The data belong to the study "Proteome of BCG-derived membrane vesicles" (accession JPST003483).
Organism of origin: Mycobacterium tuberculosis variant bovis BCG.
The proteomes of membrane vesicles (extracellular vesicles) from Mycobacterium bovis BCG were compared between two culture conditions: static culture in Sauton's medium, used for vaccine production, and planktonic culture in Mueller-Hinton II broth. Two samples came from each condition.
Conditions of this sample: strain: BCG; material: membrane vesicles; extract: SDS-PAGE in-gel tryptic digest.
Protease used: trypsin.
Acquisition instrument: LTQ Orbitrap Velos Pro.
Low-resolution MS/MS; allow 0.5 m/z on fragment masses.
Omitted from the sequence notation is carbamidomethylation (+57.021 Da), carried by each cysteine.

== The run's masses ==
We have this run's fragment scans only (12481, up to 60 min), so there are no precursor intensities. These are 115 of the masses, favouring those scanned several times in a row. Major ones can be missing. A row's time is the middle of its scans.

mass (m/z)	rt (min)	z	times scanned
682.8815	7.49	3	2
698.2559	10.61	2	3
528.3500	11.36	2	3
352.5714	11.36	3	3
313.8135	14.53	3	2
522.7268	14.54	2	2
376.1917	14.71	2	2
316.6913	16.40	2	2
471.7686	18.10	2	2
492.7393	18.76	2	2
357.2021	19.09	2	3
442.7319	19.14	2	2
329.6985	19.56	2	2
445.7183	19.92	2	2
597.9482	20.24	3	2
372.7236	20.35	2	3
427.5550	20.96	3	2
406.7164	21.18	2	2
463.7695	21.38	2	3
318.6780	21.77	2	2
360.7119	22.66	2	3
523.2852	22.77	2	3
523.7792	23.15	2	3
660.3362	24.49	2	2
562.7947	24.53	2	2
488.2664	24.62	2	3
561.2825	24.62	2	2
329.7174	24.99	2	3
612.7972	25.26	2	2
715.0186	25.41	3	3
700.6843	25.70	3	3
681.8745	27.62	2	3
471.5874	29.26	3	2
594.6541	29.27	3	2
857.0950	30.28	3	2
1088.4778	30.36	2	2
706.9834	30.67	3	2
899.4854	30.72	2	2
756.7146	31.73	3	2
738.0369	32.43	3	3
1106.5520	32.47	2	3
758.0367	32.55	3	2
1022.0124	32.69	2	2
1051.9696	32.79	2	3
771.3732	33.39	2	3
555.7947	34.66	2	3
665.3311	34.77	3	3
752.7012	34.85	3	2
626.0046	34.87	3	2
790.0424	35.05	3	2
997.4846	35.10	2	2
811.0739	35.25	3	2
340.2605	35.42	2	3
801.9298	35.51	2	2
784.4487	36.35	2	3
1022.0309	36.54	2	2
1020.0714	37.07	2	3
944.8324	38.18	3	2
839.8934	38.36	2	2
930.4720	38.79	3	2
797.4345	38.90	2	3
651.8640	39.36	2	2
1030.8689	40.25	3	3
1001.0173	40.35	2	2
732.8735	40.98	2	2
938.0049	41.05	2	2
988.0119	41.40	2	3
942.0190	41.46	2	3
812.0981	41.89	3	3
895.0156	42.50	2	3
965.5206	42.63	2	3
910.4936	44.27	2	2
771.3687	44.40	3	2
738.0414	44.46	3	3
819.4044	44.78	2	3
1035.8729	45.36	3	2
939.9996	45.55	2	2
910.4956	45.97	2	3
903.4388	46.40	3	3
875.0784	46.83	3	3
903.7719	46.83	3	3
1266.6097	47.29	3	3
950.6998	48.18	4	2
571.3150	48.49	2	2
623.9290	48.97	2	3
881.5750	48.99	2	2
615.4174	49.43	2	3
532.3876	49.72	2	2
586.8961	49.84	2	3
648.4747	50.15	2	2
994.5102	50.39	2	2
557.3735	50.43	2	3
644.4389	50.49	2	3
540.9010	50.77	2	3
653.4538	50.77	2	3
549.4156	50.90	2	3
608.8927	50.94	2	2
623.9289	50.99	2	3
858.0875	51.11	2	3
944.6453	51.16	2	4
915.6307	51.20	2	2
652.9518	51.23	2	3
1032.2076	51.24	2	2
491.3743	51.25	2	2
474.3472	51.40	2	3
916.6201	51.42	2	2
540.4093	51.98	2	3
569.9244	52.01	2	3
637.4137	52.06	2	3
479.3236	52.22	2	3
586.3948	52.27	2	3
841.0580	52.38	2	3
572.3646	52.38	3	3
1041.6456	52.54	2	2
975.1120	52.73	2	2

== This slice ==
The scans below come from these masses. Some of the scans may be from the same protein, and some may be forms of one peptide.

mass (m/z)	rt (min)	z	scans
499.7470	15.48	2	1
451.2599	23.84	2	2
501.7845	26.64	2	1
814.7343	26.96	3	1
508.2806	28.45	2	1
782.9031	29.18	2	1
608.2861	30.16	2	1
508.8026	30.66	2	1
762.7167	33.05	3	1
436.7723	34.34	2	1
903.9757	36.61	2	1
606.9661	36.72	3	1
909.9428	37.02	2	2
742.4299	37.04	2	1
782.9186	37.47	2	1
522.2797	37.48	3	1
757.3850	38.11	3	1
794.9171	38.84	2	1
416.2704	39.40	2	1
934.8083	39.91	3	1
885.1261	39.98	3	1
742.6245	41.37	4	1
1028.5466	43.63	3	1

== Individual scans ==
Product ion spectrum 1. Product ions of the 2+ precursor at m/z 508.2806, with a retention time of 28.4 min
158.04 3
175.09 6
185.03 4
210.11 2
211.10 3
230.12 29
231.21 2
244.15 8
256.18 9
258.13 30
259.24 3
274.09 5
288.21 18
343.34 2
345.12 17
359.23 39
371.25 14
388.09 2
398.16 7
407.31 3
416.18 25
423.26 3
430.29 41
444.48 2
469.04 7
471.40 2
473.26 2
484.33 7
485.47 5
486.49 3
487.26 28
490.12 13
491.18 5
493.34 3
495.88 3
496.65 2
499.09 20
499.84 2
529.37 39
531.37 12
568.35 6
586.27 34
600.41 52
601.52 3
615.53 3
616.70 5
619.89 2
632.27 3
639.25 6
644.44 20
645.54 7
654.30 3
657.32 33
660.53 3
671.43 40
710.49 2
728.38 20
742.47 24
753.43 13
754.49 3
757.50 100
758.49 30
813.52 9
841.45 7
Candidate sequences:
- DSAAAAVAALR	secure, 99%
From: Cation-transporting P-type ATPase B (ctpB, P9WPT9)
Assigned peaks: 185.03 [b2-H2O+], 256.18 [b3-H2O+], 274.09 [b3+], 288.21 [y2+], 345.12 [b4+], 359.23 [y3+], 398.16 [b5-H2O+], 407.31 [y9++], 416.18 [b5+], 430.29 [y4+], 487.26 [b6+], 499.09 [precursor-H2O++], 529.37 [y5+], 568.35 [b7-H2O+], 586.27 [b7+], 600.41 [y6+], 601.52 [y6+ isotope], 639.25 [b8-H2O+], 657.32 [b8+], 671.43 [y7+], 728.38 [b9+], 742.47 [y8+], 813.52 [y9+], 841.45 [b10+]

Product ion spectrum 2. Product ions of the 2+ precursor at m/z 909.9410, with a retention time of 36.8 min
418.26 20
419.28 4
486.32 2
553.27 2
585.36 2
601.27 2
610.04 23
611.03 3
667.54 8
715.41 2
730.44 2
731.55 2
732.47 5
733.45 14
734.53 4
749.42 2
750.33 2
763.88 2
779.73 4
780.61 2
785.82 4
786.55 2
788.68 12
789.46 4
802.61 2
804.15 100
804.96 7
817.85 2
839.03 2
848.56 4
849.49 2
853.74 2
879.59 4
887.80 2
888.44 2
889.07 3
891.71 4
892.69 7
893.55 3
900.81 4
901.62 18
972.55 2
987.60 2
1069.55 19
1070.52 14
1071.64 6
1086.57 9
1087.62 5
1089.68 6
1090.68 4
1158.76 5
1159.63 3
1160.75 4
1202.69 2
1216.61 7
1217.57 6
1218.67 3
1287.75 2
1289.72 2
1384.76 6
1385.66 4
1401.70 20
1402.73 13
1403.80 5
Candidate sequences:
- NELEDTIRDSLDSVGR	probable, 90%
From: Chaperone protein DnaK (dnaK_3, A0A0T5Y5C2)
Assigned peaks: 418.26 [y4+], 419.28 [y4+ isotope], 601.27 [b5+], 610.04 [y11++], 667.54 [y12++], 715.41 [y7-H2O+], 733.45 [y7+], 734.53 [y7+ isotope], 788.68 [y14++], 848.56 [y8+], 849.49 [y8+ isotope], 987.60 [y9-NH3+], 1069.55 [b9-NH3+], 1070.52 [b9-NH3+ isotope], 1086.57 [b9+], 1087.62 [b9+ isotope], 1384.76 [b12-NH3+], 1385.66 [b12-NH3+ isotope], 1401.70 [b12+], 1402.73 [b12+ isotope]

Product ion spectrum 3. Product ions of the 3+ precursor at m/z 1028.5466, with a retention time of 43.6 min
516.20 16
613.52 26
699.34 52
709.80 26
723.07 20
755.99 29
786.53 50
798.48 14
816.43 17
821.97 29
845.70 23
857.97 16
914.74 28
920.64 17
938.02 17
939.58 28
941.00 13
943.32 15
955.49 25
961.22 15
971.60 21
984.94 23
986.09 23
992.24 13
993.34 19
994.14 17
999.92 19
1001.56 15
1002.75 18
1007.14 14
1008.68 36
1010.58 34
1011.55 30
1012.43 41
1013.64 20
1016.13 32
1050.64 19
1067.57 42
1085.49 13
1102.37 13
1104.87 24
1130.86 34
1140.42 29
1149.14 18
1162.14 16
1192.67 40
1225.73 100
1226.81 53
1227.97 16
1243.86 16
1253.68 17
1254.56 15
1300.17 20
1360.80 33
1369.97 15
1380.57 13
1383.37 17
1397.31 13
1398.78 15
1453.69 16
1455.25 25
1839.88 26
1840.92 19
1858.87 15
Candidate sequences:
- ALANQVDELIWAEGFSLPLTQSPGTVAVR with an M+1 precursor	probable, 90%
From: Oligopeptide-binding protein OppA (oppA, P9WGU5)
Assigned peaks: 613.52 [y12++], 699.34 [y7+], 755.99 [b14++], 786.53 [y8+], 920.64 [b17-H2O++], 1008.68 [y19++], 1050.64 [b10-NH3+], 1067.57 [b10+], 1085.49 [b20++], 1140.42 [b21-H2O++], 1149.14 [b21++], 1192.67 [b22++], 1225.73 [y12+], 1226.81 [y12+ isotope], 1243.86 [y23++], 1253.68 [b11+], 1254.56 [b11+ isotope], 1360.80 [b26-H2O++], 1369.97 [b26++], 1453.69 [b13+], 1455.25 [b28++]

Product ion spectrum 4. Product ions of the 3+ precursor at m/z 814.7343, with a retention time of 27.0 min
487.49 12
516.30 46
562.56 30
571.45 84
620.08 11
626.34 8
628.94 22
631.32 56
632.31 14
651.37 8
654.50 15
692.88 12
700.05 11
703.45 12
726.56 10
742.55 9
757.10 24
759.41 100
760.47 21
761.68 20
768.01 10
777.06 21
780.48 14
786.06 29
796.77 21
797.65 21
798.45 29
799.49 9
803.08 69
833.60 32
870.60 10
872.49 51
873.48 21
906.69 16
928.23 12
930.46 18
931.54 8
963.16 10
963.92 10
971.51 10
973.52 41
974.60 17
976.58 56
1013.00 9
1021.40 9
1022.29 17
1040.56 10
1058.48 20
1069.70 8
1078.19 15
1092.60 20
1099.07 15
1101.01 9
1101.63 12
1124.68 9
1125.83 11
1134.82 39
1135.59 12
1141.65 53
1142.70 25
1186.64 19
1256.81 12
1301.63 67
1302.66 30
Candidate sequences:
- AAVGTTSDINQQDPATLQDGGNLR	secure, 99%
From: Oligopeptide-binding protein OppA (oppA, P9WGU5)
Assigned peaks: 487.49 [y9++], 516.30 [y5+], 571.45 [y11++], 628.94 [y12++], 631.32 [y6+], 632.31 [y6+ isotope], 651.37 [b13++], 692.88 [y13++], 700.05 [b14++], 703.45 [b8+], 757.10 [y14++], 759.41 [y7+], 760.47 [y7+ isotope], 777.06 [b16-H2O++], 786.06 [b16++], 798.45 [b9-H2O+], 799.49 [b9-H2O+ isotope], 833.60 [b17-H2O++], 870.60 [y16++], 872.49 [y8+], 873.48 [y8+ isotope], 906.69 [b18++], 928.23 [y17++], 930.46 [b10+], 931.54 [b10+ isotope], 971.51 [y18++], 973.52 [y9+], 974.60 [y9+ isotope], 1022.29 [y19++], 1040.56 [b11-H2O+], 1058.48 [b11+], 1078.19 [b22++], 1101.01 [y21++], 1134.82 [b23++], 1141.65 [y11+], 1142.70 [y11+ isotope], 1186.64 [b12+], 1301.63 [b13+], 1302.66 [b13+ isotope]

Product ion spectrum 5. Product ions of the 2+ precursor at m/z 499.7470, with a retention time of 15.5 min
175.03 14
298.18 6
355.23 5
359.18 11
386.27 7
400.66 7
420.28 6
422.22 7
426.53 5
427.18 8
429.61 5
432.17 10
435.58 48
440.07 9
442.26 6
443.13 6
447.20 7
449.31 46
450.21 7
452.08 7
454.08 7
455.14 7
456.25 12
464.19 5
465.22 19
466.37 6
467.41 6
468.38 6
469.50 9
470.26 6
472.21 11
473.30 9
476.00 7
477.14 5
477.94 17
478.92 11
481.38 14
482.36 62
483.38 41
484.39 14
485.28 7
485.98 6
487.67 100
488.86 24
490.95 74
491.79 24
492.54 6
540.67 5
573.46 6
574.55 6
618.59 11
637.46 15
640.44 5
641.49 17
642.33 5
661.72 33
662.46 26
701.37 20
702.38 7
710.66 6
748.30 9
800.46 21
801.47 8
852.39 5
Candidate sequences:
- TPVNNNPDK	secure, 99%
From: ESX-3 secretion system ATPase EccB3 (eccB3, P9WNR3)
Assigned peaks: 298.18 [b3+], 359.18 [y3+], 449.31 [y8++], 456.25 [y4-NH3+], 490.95 [precursor-H2O++], 640.44 [b6+], 701.37 [y6+], 702.38 [y6+ isotope], 800.46 [y7+], 801.47 [y7+ isotope], 852.39 [b8+]

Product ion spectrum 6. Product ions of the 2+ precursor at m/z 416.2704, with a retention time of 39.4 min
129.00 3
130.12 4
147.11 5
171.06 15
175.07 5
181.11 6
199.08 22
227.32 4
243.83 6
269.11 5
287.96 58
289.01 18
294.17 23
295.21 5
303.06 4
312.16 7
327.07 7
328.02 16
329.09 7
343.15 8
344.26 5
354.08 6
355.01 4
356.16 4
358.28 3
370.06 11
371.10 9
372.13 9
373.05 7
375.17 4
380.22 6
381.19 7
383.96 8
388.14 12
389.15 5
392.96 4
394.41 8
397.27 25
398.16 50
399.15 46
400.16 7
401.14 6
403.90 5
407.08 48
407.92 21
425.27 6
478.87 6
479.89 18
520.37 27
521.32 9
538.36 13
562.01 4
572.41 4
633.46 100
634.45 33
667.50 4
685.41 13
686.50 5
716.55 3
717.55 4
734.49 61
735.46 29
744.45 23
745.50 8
Candidate sequences: no reliable match

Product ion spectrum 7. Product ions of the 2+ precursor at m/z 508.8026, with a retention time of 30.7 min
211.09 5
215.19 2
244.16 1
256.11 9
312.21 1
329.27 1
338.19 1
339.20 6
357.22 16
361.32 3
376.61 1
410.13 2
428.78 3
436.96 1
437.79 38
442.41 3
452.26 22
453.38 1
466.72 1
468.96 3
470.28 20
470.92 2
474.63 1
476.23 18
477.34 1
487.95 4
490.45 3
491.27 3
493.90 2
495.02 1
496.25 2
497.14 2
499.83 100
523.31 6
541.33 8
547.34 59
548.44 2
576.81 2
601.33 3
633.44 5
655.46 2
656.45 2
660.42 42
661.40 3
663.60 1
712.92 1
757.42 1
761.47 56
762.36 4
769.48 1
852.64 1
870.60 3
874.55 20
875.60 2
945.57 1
Candidate sequences:
- AALTIADTLK	secure, 99%
From: Cation-transporting P-type ATPase B (ctpB, P9WPT9)
Assigned peaks: 256.11 [b3+], 339.20 [b4-H2O+], 357.22 [b4+], 361.32 [y3+], 428.78 [y8-H2O++], 437.79 [y8++], 442.41 [a5+], 452.26 [b5-H2O+], 453.38 [b5-H2O+ isotope], 470.28 [b5+], 476.23 [y4+], 477.34 [y4+ isotope], 499.83 [precursor-H2O++], 523.31 [b6-H2O+], 541.33 [b6+], 547.34 [y5+], 548.44 [y5+ isotope], 656.45 [b7+], 660.42 [y6+], 661.40 [y6+ isotope], 761.47 [y7+], 762.36 [y7+ isotope], 870.60 [b9+], 874.55 [y8+], 875.60 [y8+ isotope]

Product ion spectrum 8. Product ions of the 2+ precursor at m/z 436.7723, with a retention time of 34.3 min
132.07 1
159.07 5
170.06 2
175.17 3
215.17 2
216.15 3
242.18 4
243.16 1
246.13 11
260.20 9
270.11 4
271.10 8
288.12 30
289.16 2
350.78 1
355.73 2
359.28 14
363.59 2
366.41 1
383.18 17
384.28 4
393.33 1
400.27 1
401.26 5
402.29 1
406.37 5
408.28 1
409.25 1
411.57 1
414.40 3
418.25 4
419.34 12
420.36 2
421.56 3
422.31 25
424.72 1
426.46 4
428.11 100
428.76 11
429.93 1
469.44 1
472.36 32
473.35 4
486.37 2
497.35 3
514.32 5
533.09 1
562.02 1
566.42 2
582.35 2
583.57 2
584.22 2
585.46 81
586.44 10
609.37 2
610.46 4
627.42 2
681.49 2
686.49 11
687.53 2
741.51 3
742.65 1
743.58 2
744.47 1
Candidate sequences:
- WTIILAR	secure, 99%
From: Uncharacterized membrane protein Rv0364 (Rv0364, P9WP09)
Assigned peaks: 175.17 [y1+], 246.13 [y2+], 260.20 [a2+], 270.11 [b2-H2O+], 271.10 [b2-NH3+], 288.12 [b2+], 359.28 [y3+], 383.18 [b3-H2O+], 384.28 [b3-H2O+ isotope], 401.26 [b3+], 402.29 [b3+ isotope], 428.11 [precursor-H2O++], 428.76 [precursor-NH3++], 472.36 [y4+], 473.35 [y4+ isotope], 514.32 [b4+], 585.46 [y5+], 586.44 [y5+ isotope], 627.42 [b5+], 686.49 [y6+], 687.53 [y6+ isotope]

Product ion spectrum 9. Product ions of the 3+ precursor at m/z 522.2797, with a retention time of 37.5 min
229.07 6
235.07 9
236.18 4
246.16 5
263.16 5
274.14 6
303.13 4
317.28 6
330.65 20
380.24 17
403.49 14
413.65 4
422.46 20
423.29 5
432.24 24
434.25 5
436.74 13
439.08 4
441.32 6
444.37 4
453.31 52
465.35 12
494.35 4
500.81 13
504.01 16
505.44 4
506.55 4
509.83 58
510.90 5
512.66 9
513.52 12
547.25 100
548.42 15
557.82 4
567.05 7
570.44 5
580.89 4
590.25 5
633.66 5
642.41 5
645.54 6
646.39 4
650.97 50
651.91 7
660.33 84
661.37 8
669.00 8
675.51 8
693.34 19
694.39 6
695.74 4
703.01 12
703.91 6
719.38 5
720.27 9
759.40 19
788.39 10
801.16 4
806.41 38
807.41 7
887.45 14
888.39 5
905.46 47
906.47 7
Candidate sequences:
- LDSITYLVLDDAAR	secure, 99%
From: Oligopeptide-binding protein OppA (oppA, P9WGU5)
Assigned peaks: 229.07 [b2+], 246.16 [y2+], 274.14 [y5++], 317.28 [y3+], 330.65 [y6++], 380.24 [y7++], 432.24 [y4+], 436.74 [y8++], 453.31 [b8++], 500.81 [b9-H2O++], 509.83 [b9++], 547.25 [y5+], 548.42 [y5+ isotope], 642.41 [y6-H2O+], 660.33 [y6+], 661.37 [y6+ isotope], 669.00 [y12++], 693.34 [b6+], 694.39 [b6+ isotope], 759.40 [y7+], 788.39 [b7-H2O+], 806.41 [b7+], 807.41 [b7+ isotope], 887.45 [b8-H2O+], 888.39 [b8-H2O+ isotope], 905.46 [b8+], 906.47 [b8+ isotope]

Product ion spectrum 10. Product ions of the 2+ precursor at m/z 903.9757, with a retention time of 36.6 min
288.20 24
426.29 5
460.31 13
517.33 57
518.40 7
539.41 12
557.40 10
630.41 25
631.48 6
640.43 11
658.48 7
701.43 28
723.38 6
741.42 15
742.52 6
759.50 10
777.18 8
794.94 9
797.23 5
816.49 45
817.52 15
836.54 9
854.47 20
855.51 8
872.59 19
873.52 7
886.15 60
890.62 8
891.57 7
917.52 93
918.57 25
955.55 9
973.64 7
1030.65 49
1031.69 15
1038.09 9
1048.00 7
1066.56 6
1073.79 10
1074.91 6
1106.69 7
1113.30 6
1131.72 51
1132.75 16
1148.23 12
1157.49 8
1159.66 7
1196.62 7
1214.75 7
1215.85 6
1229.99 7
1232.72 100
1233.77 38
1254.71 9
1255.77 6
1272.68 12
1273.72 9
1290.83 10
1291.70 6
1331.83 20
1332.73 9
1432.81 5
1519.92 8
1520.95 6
Candidate sequences:
- LSSSTVTTLTDALGGDIR	secure, 99%
From: Chaperone protein DnaK (dnaK_3, A0A0T5Y5C2)
Assigned peaks: 288.20 [b3+ or y2+], 460.31 [y4+], 517.33 [y5+], 518.40 [y5+ isotope], 557.40 [b6-H2O+ or y11-H2O++], 630.41 [y6+], 631.48 [y6+ isotope], 658.48 [b7-H2O+], 701.43 [y7+], 759.50 [b8-H2O+], 794.94 [y16-H2O++], 816.49 [y8+], 817.52 [y8+ isotope], 872.59 [b9-H2O+], 890.62 [b9+], 917.52 [y9+], 918.57 [y9+ isotope], 973.64 [b10-H2O+], 1030.65 [y10+], 1031.69 [y10+ isotope], 1106.69 [b11+], 1131.72 [y11+], 1132.75 [y11+ isotope], 1159.66 [b12-H2O+], 1214.75 [y12-H2O+], 1215.85 [y12-H2O+ isotope], 1232.72 [y12+], 1233.77 [y12+ isotope], 1272.68 [b13-H2O+], 1273.72 [b13-H2O+ isotope], 1290.83 [b13+], 1291.70 [b13+ isotope], 1331.83 [y13+], 1332.73 [y13+ isotope], 1432.81 [y14+]

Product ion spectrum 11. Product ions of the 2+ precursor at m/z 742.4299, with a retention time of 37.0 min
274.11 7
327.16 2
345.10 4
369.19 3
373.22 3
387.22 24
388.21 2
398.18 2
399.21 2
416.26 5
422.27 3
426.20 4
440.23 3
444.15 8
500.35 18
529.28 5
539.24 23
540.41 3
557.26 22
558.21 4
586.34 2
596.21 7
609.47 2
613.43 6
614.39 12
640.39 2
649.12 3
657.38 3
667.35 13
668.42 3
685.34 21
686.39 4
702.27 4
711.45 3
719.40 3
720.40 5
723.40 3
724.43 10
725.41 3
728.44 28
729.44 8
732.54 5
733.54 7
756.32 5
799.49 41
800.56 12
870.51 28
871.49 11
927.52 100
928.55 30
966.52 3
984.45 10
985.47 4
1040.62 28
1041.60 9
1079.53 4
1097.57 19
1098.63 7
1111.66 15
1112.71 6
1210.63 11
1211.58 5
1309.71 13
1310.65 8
Candidate sequences:
- GTDVALGAADIILVR	favoured, 65%
- GTDVAIGAADIILVR	outside chance, 35%
I/L variants: identical fragment masses.
From: Cation-transporting P-type ATPase B (ctpB, P9WPT9) (or a close relative)
Assigned peaks (best match): 345.10 [a4+], 369.19 [y3-H2O+], 373.22 [b4+], 387.22 [y3+], 388.21 [y3+ isotope], 416.26 [a5+], 426.20 [b5-H2O+], 444.15 [b5+], 500.35 [y4+], 529.28 [a6+], 539.24 [b6-H2O+], 540.41 [b6-H2O+ isotope], 557.26 [b6+], 558.21 [b6+ isotope], 586.34 [a7+], 596.21 [b7-H2O+], 613.43 [y5+], 614.39 [b7+], 657.38 [a8+], 667.35 [b8-H2O+], 668.42 [b8-H2O+ isotope], 685.34 [b8+], 686.39 [b8+ isotope], 711.45 [y6-NH3+], 728.44 [y6+], 729.44 [y6+ isotope], 733.54 [precursor-H2O++], 756.32 [b9+], 799.49 [y7+], 800.56 [y7+ isotope], 870.51 [y8+], 927.52 [y9+], 928.55 [y9+ isotope], 966.52 [b11-H2O+], 984.45 [b11+], 985.47 [b11+ isotope], 1040.62 [y10+], 1041.60 [y10+ isotope], 1079.53 [b12-H2O+], 1097.57 [b12+], 1098.63 [b12+ isotope], 1111.66 [y11+], 1112.71 [y11+ isotope], 1210.63 [b13+ or y12+], 1309.71 [b14+], 1310.65 [b14+ isotope]

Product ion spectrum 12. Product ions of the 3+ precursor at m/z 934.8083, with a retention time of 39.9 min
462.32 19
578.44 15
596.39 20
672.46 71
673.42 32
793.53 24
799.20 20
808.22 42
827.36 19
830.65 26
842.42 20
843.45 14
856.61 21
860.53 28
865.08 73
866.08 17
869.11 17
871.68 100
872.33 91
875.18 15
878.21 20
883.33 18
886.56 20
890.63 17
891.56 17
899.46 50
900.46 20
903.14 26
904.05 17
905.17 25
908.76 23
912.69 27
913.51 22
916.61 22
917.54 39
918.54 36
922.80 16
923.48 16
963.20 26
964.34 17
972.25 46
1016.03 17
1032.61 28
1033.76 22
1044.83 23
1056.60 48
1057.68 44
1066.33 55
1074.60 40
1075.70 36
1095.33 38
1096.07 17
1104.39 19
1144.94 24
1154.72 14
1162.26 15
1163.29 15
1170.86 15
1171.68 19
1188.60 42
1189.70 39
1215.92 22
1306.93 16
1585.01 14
Candidate sequences:
- TAPQVVTYTINPEAVWSDGTPITWR	probable, 85%
From: Oligopeptide-binding protein OppA (oppA, P9WGU5)
Assigned peaks: 462.32 [y3+], 578.44 [b6-H2O+], 596.39 [b6+], 672.46 [y5+], 673.42 [y5+ isotope], 808.22 [y14++], 830.65 [y7+], 842.42 [b8-H2O+], 860.53 [b8+], 865.08 [y15++], 912.69 [y16-H2O++], 963.20 [y17-H2O++], 972.25 [y17++], 1032.61 [y9+], 1033.76 [y9+ isotope], 1056.60 [b10-H2O+], 1066.33 [b20++], 1074.60 [b10+], 1104.39 [y19++], 1162.26 [b22-H2O++], 1188.60 [b11+], 1189.70 [b11+ isotope], 1585.01 [b15+]

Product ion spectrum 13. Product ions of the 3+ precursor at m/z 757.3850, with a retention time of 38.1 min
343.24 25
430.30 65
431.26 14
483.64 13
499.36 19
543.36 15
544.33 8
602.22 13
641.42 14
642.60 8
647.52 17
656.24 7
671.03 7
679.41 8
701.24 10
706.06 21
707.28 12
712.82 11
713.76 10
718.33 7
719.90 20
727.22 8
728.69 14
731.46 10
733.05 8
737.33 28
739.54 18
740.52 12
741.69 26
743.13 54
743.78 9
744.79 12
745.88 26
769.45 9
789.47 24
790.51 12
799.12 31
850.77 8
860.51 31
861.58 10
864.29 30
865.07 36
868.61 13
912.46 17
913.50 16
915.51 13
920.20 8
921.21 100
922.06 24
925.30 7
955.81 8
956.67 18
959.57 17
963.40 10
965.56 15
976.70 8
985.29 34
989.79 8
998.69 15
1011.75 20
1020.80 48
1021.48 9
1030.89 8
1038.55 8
Candidate sequences:
- AAADAVAAQVGIDSAVADMLPEGK	secure, 99%
From: Cation-transporting P-type ATPase B (ctpB, P9WPT9)
Assigned peaks: 430.30 [y4+], 431.26 [y4+ isotope], 499.36 [b6+], 543.36 [y5+], 641.42 [b8+], 647.52 [b15-H2O++], 706.06 [b16++], 741.69 [b17++], 769.45 [b9+], 789.47 [y7+], 790.51 [y7+ isotope], 799.12 [b18++], 860.51 [y8+], 861.58 [y8+ isotope], 868.61 [b10+], 921.21 [b20++], 959.57 [y9+], 1038.55 [b12+]

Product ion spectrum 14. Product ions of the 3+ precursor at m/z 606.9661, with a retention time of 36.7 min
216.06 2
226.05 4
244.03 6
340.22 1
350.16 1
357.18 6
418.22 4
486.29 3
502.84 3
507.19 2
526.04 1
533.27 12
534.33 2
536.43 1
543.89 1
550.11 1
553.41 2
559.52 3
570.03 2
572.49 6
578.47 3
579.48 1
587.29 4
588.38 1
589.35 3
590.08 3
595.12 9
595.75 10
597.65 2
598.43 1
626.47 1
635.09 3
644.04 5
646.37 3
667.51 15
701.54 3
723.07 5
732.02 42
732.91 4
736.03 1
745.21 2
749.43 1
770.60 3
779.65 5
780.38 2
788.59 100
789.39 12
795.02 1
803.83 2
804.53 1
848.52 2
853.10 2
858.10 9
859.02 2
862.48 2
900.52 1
Same neutral mass as scan 2, at another charge and at about the same time. Shared peaks include that scan's y4+, y12++ and y14++.
Candidate sequences:
- NELEDTIRDSLDSVGR	secure, 99%
From: Chaperone protein DnaK (dnaK_3, A0A0T5Y5C2)
Assigned peaks: 216.06 [a2+], 226.05 [b2-H2O+], 244.03 [b2+], 357.18 [b3+], 418.22 [y4+], 502.84 [y9++], 533.27 [y5+], 534.33 [y5+ isotope], 559.52 [y10++], 587.29 [b10++], 644.04 [b11++], 646.37 [y6+], 667.51 [y12++], 701.54 [b12++], 732.02 [y13++], 788.59 [y14++], 853.10 [y15++]

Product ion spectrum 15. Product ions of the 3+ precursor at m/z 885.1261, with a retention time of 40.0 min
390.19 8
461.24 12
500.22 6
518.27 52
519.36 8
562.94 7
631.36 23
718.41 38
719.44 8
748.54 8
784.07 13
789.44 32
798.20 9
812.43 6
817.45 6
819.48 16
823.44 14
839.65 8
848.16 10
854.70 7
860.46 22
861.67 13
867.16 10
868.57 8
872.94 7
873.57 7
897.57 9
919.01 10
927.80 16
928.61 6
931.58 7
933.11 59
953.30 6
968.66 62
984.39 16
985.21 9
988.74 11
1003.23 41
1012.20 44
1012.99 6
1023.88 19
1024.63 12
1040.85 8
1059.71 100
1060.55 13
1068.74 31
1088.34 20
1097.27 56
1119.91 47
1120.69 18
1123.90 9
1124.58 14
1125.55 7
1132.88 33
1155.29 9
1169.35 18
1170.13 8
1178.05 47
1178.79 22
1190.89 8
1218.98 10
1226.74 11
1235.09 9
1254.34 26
Candidate sequences:
- AVQPVLLEIDRETEEAAASLGAN[Deamidated]GAK	probable, 90%
From: Sulfate transport system permease protein CysT (cysT, A0A045I782)
Assigned peaks: 390.19 [y4+], 461.24 [y5+], 500.22 [y6-H2O+], 518.27 [y6+], 519.36 [y6+ isotope], 631.36 [y7+], 718.41 [y8+], 719.44 [y8+ isotope], 789.44 [y9+], 860.46 [y10+], 897.57 [b16++], 931.58 [y11+], 933.11 [b17++], 968.66 [b18++], 1003.23 [b19-H2O++], 1012.20 [b19++], 1023.88 [y20++], 1059.71 [b20-H2O++], 1060.55 [y12+], 1068.74 [b20++], 1097.27 [b21++], 1132.88 [b22++], 1178.05 [y23++], 1218.98 [b24++], 1254.34 [b25++]

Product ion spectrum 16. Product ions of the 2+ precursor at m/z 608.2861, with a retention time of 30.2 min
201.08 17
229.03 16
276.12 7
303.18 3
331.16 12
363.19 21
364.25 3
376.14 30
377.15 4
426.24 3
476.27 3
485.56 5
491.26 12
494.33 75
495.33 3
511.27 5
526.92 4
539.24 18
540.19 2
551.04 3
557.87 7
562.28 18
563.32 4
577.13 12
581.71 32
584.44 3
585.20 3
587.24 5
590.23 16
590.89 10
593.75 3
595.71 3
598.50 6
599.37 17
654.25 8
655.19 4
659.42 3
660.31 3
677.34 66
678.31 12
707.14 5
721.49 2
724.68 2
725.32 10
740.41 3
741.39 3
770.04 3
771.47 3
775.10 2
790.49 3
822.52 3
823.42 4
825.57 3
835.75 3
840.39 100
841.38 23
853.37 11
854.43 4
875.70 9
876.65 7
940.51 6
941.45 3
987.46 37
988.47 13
Candidate sequences:
- DLFYDAQSTR	secure, 99%
From: Oligopeptide-binding protein OppA (oppA, P9WGU5)
Assigned peaks: 201.08 [a2+], 229.03 [b2+], 276.12 [y2+], 363.19 [y3+], 364.25 [y3+ isotope], 376.14 [b3+], 377.15 [b3+ isotope], 491.26 [y4+], 494.33 [y8++], 511.27 [a4+], 539.24 [b4+], 540.19 [b4+ isotope], 562.28 [y5+], 563.32 [y5+ isotope], 599.37 [precursor-H2O++], 654.25 [b5+], 655.19 [b5+ isotope], 677.34 [y6+], 678.31 [y6+ isotope], 725.32 [b6+], 823.42 [y7-NH3+], 840.39 [y7+], 841.38 [y7+ isotope], 853.37 [b7+], 854.43 [b7+ isotope], 940.51 [b8+], 941.45 [b8+ isotope], 987.46 [y8+], 988.47 [y8+ isotope]

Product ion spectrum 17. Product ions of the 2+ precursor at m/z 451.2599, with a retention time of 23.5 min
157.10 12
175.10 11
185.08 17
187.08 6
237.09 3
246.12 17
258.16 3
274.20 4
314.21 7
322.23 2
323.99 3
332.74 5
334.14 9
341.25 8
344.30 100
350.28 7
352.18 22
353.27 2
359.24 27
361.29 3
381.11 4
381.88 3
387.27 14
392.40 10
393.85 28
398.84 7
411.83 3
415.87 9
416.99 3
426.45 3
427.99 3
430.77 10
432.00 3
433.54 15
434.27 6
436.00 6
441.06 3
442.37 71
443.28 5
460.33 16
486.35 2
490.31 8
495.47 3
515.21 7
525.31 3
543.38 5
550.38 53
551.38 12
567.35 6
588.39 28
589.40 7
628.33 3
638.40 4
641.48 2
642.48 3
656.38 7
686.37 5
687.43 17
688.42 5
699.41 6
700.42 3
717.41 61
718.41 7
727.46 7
Candidate sequences:
- ALEQTLAR	secure, 99%
From: Chaperone protein DnaK (dnaK_3, A0A0T5Y5C2)
Assigned peaks: 157.10 [y1-H2O+ or a2+], 175.10 [y1+], 185.08 [b2+], 246.12 [y2+], 314.21 [b3+], 341.25 [y3-H2O+], 359.24 [y3+], 415.87 [y7++], 442.37 [precursor-H2O++], 460.33 [y4+], 525.31 [b5-H2O+], 543.38 [b5+], 588.39 [y5+], 589.40 [y5+ isotope], 638.40 [b6-H2O+], 656.38 [b6+], 717.41 [y6+], 718.41 [y6+ isotope], 727.46 [b7+]

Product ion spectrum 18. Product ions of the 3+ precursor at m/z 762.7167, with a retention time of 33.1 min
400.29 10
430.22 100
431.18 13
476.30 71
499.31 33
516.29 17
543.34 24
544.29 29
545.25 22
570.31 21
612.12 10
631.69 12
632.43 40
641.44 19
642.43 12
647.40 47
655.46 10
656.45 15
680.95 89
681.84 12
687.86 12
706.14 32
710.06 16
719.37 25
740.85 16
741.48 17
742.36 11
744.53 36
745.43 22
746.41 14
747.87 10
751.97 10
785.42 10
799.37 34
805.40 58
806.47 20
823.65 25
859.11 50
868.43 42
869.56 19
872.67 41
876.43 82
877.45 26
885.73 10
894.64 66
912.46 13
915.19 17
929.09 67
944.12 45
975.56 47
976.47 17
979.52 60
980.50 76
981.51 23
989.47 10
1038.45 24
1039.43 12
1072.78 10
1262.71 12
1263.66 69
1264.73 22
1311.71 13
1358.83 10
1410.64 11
Compared with scan 13, the neutral mass is about 16.00 Da heavier. Recurring here: that scan's b8+, b10+, b12+, b16++, b17++, b18++, y4+ and y5+. Moved by the same mass, divided by the ion's charge: scan 13's b20++ to 929.09, y7+ to 805.40, y8+ to 876.43, y9+ to 975.56.
Candidate sequences:
- AAADAVAAQVGIDSAVADM[Oxidation]LPEGK	secure, 99%
From: Cation-transporting P-type ATPase B (ctpB, P9WPT9)
Assigned peaks: 400.29 [b5+], 430.22 [y4+], 431.18 [y4+ isotope], 499.31 [b6+], 543.34 [y5+], 570.31 [b7+], 641.44 [b8+], 647.40 [b15-H2O++], 656.45 [b15++], 706.14 [b16++], 710.06 [y14++], 741.48 [b17++], 799.37 [b18++], 805.40 [y7+], 806.47 [y7+ isotope], 823.65 [y16++], 859.11 [y17++], 868.43 [b10+], 869.56 [b10+ isotope], 872.67 [b19++], 876.43 [y8+], 877.45 [y8+ isotope], 894.64 [y18++], 929.09 [b20++], 944.12 [y19++], 975.56 [y9+], 976.47 [y9+ isotope], 979.52 [y20++], 1038.45 [b12+], 1039.43 [b12+ isotope], 1072.78 [y22++], 1311.71 [b15+], 1410.64 [b16+]

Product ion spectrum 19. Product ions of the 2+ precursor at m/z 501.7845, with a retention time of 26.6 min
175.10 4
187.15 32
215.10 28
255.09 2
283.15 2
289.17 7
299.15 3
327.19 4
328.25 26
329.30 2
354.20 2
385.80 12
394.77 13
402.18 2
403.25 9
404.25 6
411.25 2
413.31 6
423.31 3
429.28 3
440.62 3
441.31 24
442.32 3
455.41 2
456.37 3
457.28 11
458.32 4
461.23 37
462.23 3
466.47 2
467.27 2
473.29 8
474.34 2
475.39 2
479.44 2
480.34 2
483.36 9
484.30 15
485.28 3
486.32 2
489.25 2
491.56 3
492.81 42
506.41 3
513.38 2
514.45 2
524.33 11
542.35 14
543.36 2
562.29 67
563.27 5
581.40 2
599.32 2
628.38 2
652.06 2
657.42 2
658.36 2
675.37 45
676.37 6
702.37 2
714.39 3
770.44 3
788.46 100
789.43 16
Candidate sequences:
- TILLTGDNR	secure, 99%
From: Cation-transporting P-type ATPase B (ctpB, P9WPT9)
Assigned peaks: 175.10 [y1+], 187.15 [a2+], 215.10 [b2+], 289.17 [y2+], 328.25 [b3+], 385.80 [y7-H2O++], 394.77 [y7++], 404.25 [y3+], 413.31 [a4+], 423.31 [b4-H2O+], 441.31 [b4+], 442.32 [b4+ isotope], 461.23 [y4+], 462.23 [y4+ isotope], 492.81 [precursor-H2O++], 524.33 [b5-H2O+], 542.35 [b5+], 543.36 [b5+ isotope], 562.29 [y5+], 563.27 [y5+ isotope], 581.40 [b6-H2O+], 599.32 [b6+], 675.37 [y6+], 676.37 [y6+ isotope], 714.39 [b7+], 770.44 [y7-H2O+], 788.46 [y7+], 789.43 [y7+ isotope]

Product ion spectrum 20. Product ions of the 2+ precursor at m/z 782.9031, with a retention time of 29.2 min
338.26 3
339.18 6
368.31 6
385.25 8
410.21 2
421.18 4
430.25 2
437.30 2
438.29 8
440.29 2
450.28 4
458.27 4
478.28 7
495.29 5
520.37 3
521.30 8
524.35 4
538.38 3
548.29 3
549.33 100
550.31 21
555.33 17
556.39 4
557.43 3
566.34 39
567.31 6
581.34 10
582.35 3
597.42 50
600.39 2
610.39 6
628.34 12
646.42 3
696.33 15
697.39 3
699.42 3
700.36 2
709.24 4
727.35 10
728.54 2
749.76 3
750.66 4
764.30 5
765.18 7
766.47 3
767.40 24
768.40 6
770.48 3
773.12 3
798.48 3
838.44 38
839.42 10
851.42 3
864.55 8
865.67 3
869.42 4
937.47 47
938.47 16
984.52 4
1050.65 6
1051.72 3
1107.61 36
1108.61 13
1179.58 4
Candidate sequences:
- VGDSVGIVAADGSVYR	secure, 99%
From: Chaperone protein DnaK (dnaK_3, A0A0T5Y5C2)
Assigned peaks: 338.26 [y2+], 430.25 [a5+], 437.30 [y3+], 440.29 [b5-H2O+], 458.27 [b5+], 524.35 [y4+], 581.34 [y5+], 582.35 [y5+ isotope], 600.39 [a7+], 610.39 [b7-H2O+], 628.34 [b7+], 696.33 [y6+], 697.39 [y6+ isotope], 699.42 [a8+], 727.35 [b8+], 728.54 [b8+ isotope], 767.40 [y7+], 768.40 [y7+ isotope], 770.48 [a9+], 798.48 [b9+], 838.44 [y8+], 839.42 [y8+ isotope], 851.42 [b10-H2O+], 869.42 [b10+], 937.47 [y9+], 938.47 [y9+ isotope], 984.52 [b11+], 1050.65 [y10+], 1051.72 [y10+ isotope], 1107.61 [y11+], 1108.61 [y11+ isotope]

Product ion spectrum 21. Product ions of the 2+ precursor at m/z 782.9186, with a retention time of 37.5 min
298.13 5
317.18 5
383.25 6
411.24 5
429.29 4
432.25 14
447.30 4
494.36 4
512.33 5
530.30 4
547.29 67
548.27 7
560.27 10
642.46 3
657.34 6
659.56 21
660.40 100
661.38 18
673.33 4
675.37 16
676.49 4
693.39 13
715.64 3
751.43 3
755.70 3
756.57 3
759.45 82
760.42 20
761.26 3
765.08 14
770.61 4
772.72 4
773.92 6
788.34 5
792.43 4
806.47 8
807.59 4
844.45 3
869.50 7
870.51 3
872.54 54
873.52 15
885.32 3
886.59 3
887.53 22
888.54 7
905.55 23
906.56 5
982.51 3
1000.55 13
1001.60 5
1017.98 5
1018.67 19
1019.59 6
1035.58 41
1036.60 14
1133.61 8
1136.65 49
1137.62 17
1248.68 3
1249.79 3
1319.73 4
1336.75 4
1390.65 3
Same neutral mass as scan 9, at another charge and at about the same time. The peaks in common include scan 9's b6+, b7+, b8+, y3+, y4+, y5+, y6+ and y7+.
Candidate sequences:
- LDSITYLVLDDAAR	secure, 99%
From: Oligopeptide-binding protein OppA (oppA, P9WGU5)
Assigned peaks: 298.13 [b3-H2O+], 317.18 [y3+], 411.24 [b4-H2O+], 429.29 [b4+], 432.25 [y4+], 512.33 [b5-H2O+], 547.29 [y5+], 548.27 [y5+ isotope], 642.46 [y6-H2O+], 660.40 [y6+], 661.38 [y6+ isotope], 675.37 [b6-H2O+], 676.49 [b6-H2O+ isotope], 693.39 [b6+], 759.45 [y7+], 760.42 [y7+ isotope], 773.92 [precursor-H2O++], 806.47 [b7+], 807.59 [b7+ isotope], 872.54 [y8+], 873.52 [y8+ isotope], 887.53 [b8-H2O+], 888.54 [b8-H2O+ isotope], 905.55 [b8+], 906.56 [b8+ isotope], 1000.55 [b9-H2O+], 1001.60 [b9-H2O+ isotope], 1018.67 [b9+], 1019.59 [b9+ isotope], 1035.58 [y9+], 1036.60 [y9+ isotope], 1133.61 [b10+], 1136.65 [y10+], 1137.62 [y10+ isotope], 1248.68 [b11+], 1249.79 [y11+], 1336.75 [y12+], 1390.65 [b13+]

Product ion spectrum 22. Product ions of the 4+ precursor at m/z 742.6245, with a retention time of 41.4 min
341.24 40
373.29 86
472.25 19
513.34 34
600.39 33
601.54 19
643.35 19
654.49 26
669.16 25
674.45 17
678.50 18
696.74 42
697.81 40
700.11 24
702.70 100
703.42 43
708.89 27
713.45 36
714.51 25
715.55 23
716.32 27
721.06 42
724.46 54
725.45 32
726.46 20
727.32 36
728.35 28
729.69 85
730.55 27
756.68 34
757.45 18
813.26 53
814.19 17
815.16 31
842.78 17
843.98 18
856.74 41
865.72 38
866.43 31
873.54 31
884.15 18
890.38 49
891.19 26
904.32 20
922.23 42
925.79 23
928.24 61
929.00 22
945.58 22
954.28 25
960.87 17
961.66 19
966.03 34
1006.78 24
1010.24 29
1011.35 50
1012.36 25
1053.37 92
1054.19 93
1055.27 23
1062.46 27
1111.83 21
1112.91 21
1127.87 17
Candidate sequences: unassigned

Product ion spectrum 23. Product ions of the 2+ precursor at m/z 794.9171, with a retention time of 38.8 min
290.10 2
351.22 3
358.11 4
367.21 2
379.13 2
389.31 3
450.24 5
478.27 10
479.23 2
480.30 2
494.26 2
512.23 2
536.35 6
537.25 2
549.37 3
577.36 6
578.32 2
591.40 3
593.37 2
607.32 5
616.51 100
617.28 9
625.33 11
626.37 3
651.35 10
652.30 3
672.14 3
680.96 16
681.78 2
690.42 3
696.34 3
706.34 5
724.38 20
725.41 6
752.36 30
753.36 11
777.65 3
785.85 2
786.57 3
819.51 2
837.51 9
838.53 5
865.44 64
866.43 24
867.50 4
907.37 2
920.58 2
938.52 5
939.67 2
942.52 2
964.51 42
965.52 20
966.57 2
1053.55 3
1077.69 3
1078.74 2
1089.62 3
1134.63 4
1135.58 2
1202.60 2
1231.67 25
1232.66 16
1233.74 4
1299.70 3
Candidate sequences:
- LDEPGLVITDFVDR	secure, 99%
From: Chaperone protein DnaK (dnaK_3, A0A0T5Y5C2)
Assigned peaks: 290.10 [y2+], 358.11 [b3+], 389.31 [y3+], 494.26 [b5-H2O+], 512.23 [b5+], 536.35 [y4+], 537.25 [y4+ isotope], 607.32 [b6-H2O+], 616.51 [y11++], 625.33 [b6+], 626.37 [b6+ isotope], 651.35 [y5+], 652.30 [y5+ isotope], 680.96 [y12++], 706.34 [b7-H2O+], 724.38 [b7+], 725.41 [b7+ isotope], 752.36 [y6+], 753.36 [y6+ isotope], 819.51 [b8-H2O+], 837.51 [b8+], 838.53 [b8+ isotope], 865.44 [y7+], 866.43 [y7+ isotope], 920.58 [b9-H2O+], 938.52 [b9+], 939.67 [b9+ isotope], 964.51 [y8+], 965.52 [y8+ isotope], 1053.55 [b10+], 1077.69 [y9+], 1078.74 [y9+ isotope], 1134.63 [y10+], 1135.58 [y10+ isotope], 1231.67 [y11+], 1232.66 [y11+ isotope], 1299.70 [b12+]

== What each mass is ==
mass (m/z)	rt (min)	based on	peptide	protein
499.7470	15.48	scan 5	TPVNNNPDK	eccB3
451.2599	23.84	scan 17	ALEQTLAR	Chaperone protein DnaK (A0A0T5Y5C2)
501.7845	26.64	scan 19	TILLTGDNR	ctpB
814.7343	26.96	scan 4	AAVGTTSDINQQDPATLQDGGNLR	oppA
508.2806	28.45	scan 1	DSAAAAVAALR	ctpB
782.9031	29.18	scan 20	VGDSVGIVAADGSVYR	Chaperone protein DnaK (A0A0T5Y5C2)
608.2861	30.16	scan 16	DLFYDAQSTR	oppA
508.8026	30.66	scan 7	AALTIADTLK	ctpB
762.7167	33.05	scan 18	AAADAVAAQVGIDSAVADM[Oxidation]LPEGK	ctpB
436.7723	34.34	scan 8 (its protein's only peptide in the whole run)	WTIILAR	Rv0364 (rests on one peptide)
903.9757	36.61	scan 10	LSSSTVTTLTDALGGDIR	Chaperone protein DnaK (A0A0T5Y5C2)
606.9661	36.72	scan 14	NELEDTIRDSLDSVGR	Chaperone protein DnaK (A0A0T5Y5C2)
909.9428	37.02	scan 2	NELEDTIRDSLDSVGR	Chaperone protein DnaK (A0A0T5Y5C2)
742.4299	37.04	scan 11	GTDVALGAADIILVR (I or L uncertain)	ctpB (or a close relative)
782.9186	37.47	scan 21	LDSITYLVLDDAAR	oppA
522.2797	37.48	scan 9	LDSITYLVLDDAAR	oppA
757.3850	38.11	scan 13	AAADAVAAQVGIDSAVADMLPEGK	ctpB
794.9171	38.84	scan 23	LDEPGLVITDFVDR	Chaperone protein DnaK (A0A0T5Y5C2)
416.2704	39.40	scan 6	unlabelled	-
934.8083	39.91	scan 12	TAPQVVTYTINPEAVWSDGTPITWR	oppA
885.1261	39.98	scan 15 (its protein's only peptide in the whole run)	AVQPVLLEIDRETEEAAASLGAN[Deamidated]GAK	cysT (rests on one peptide)
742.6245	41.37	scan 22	unlabelled	-
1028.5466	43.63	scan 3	ALANQVDELIWAEGFSLPLTQSPGTVAVR with an M+1 precursor	oppA

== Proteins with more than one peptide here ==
- Scans 1, 7, 11, 13, 18 and 19: 5 peptides of Cation-transporting P-type ATPase B (ctpB, P9WPT9). These scans cover residues 569-589, 595-627 and 666-680 of its 752 residues. 1 of the peptides could also come from a close relative.
- Scans 2, 10, 14, 17, 20 and 23: 5 peptides of Chaperone protein DnaK (dnaK_3, A0A0T5Y5C2). These scans cover residues 52-81, 250-267 and 271-294 of its 592 residues.
- Scans 3, 4, 9, 12, 16 and 21: 5 peptides of Oligopeptide-binding protein OppA (oppA, P9WGU5). These scans cover residues 69-92, 149-173, 287-300, 438-447 and 539-567 of its 591 residues.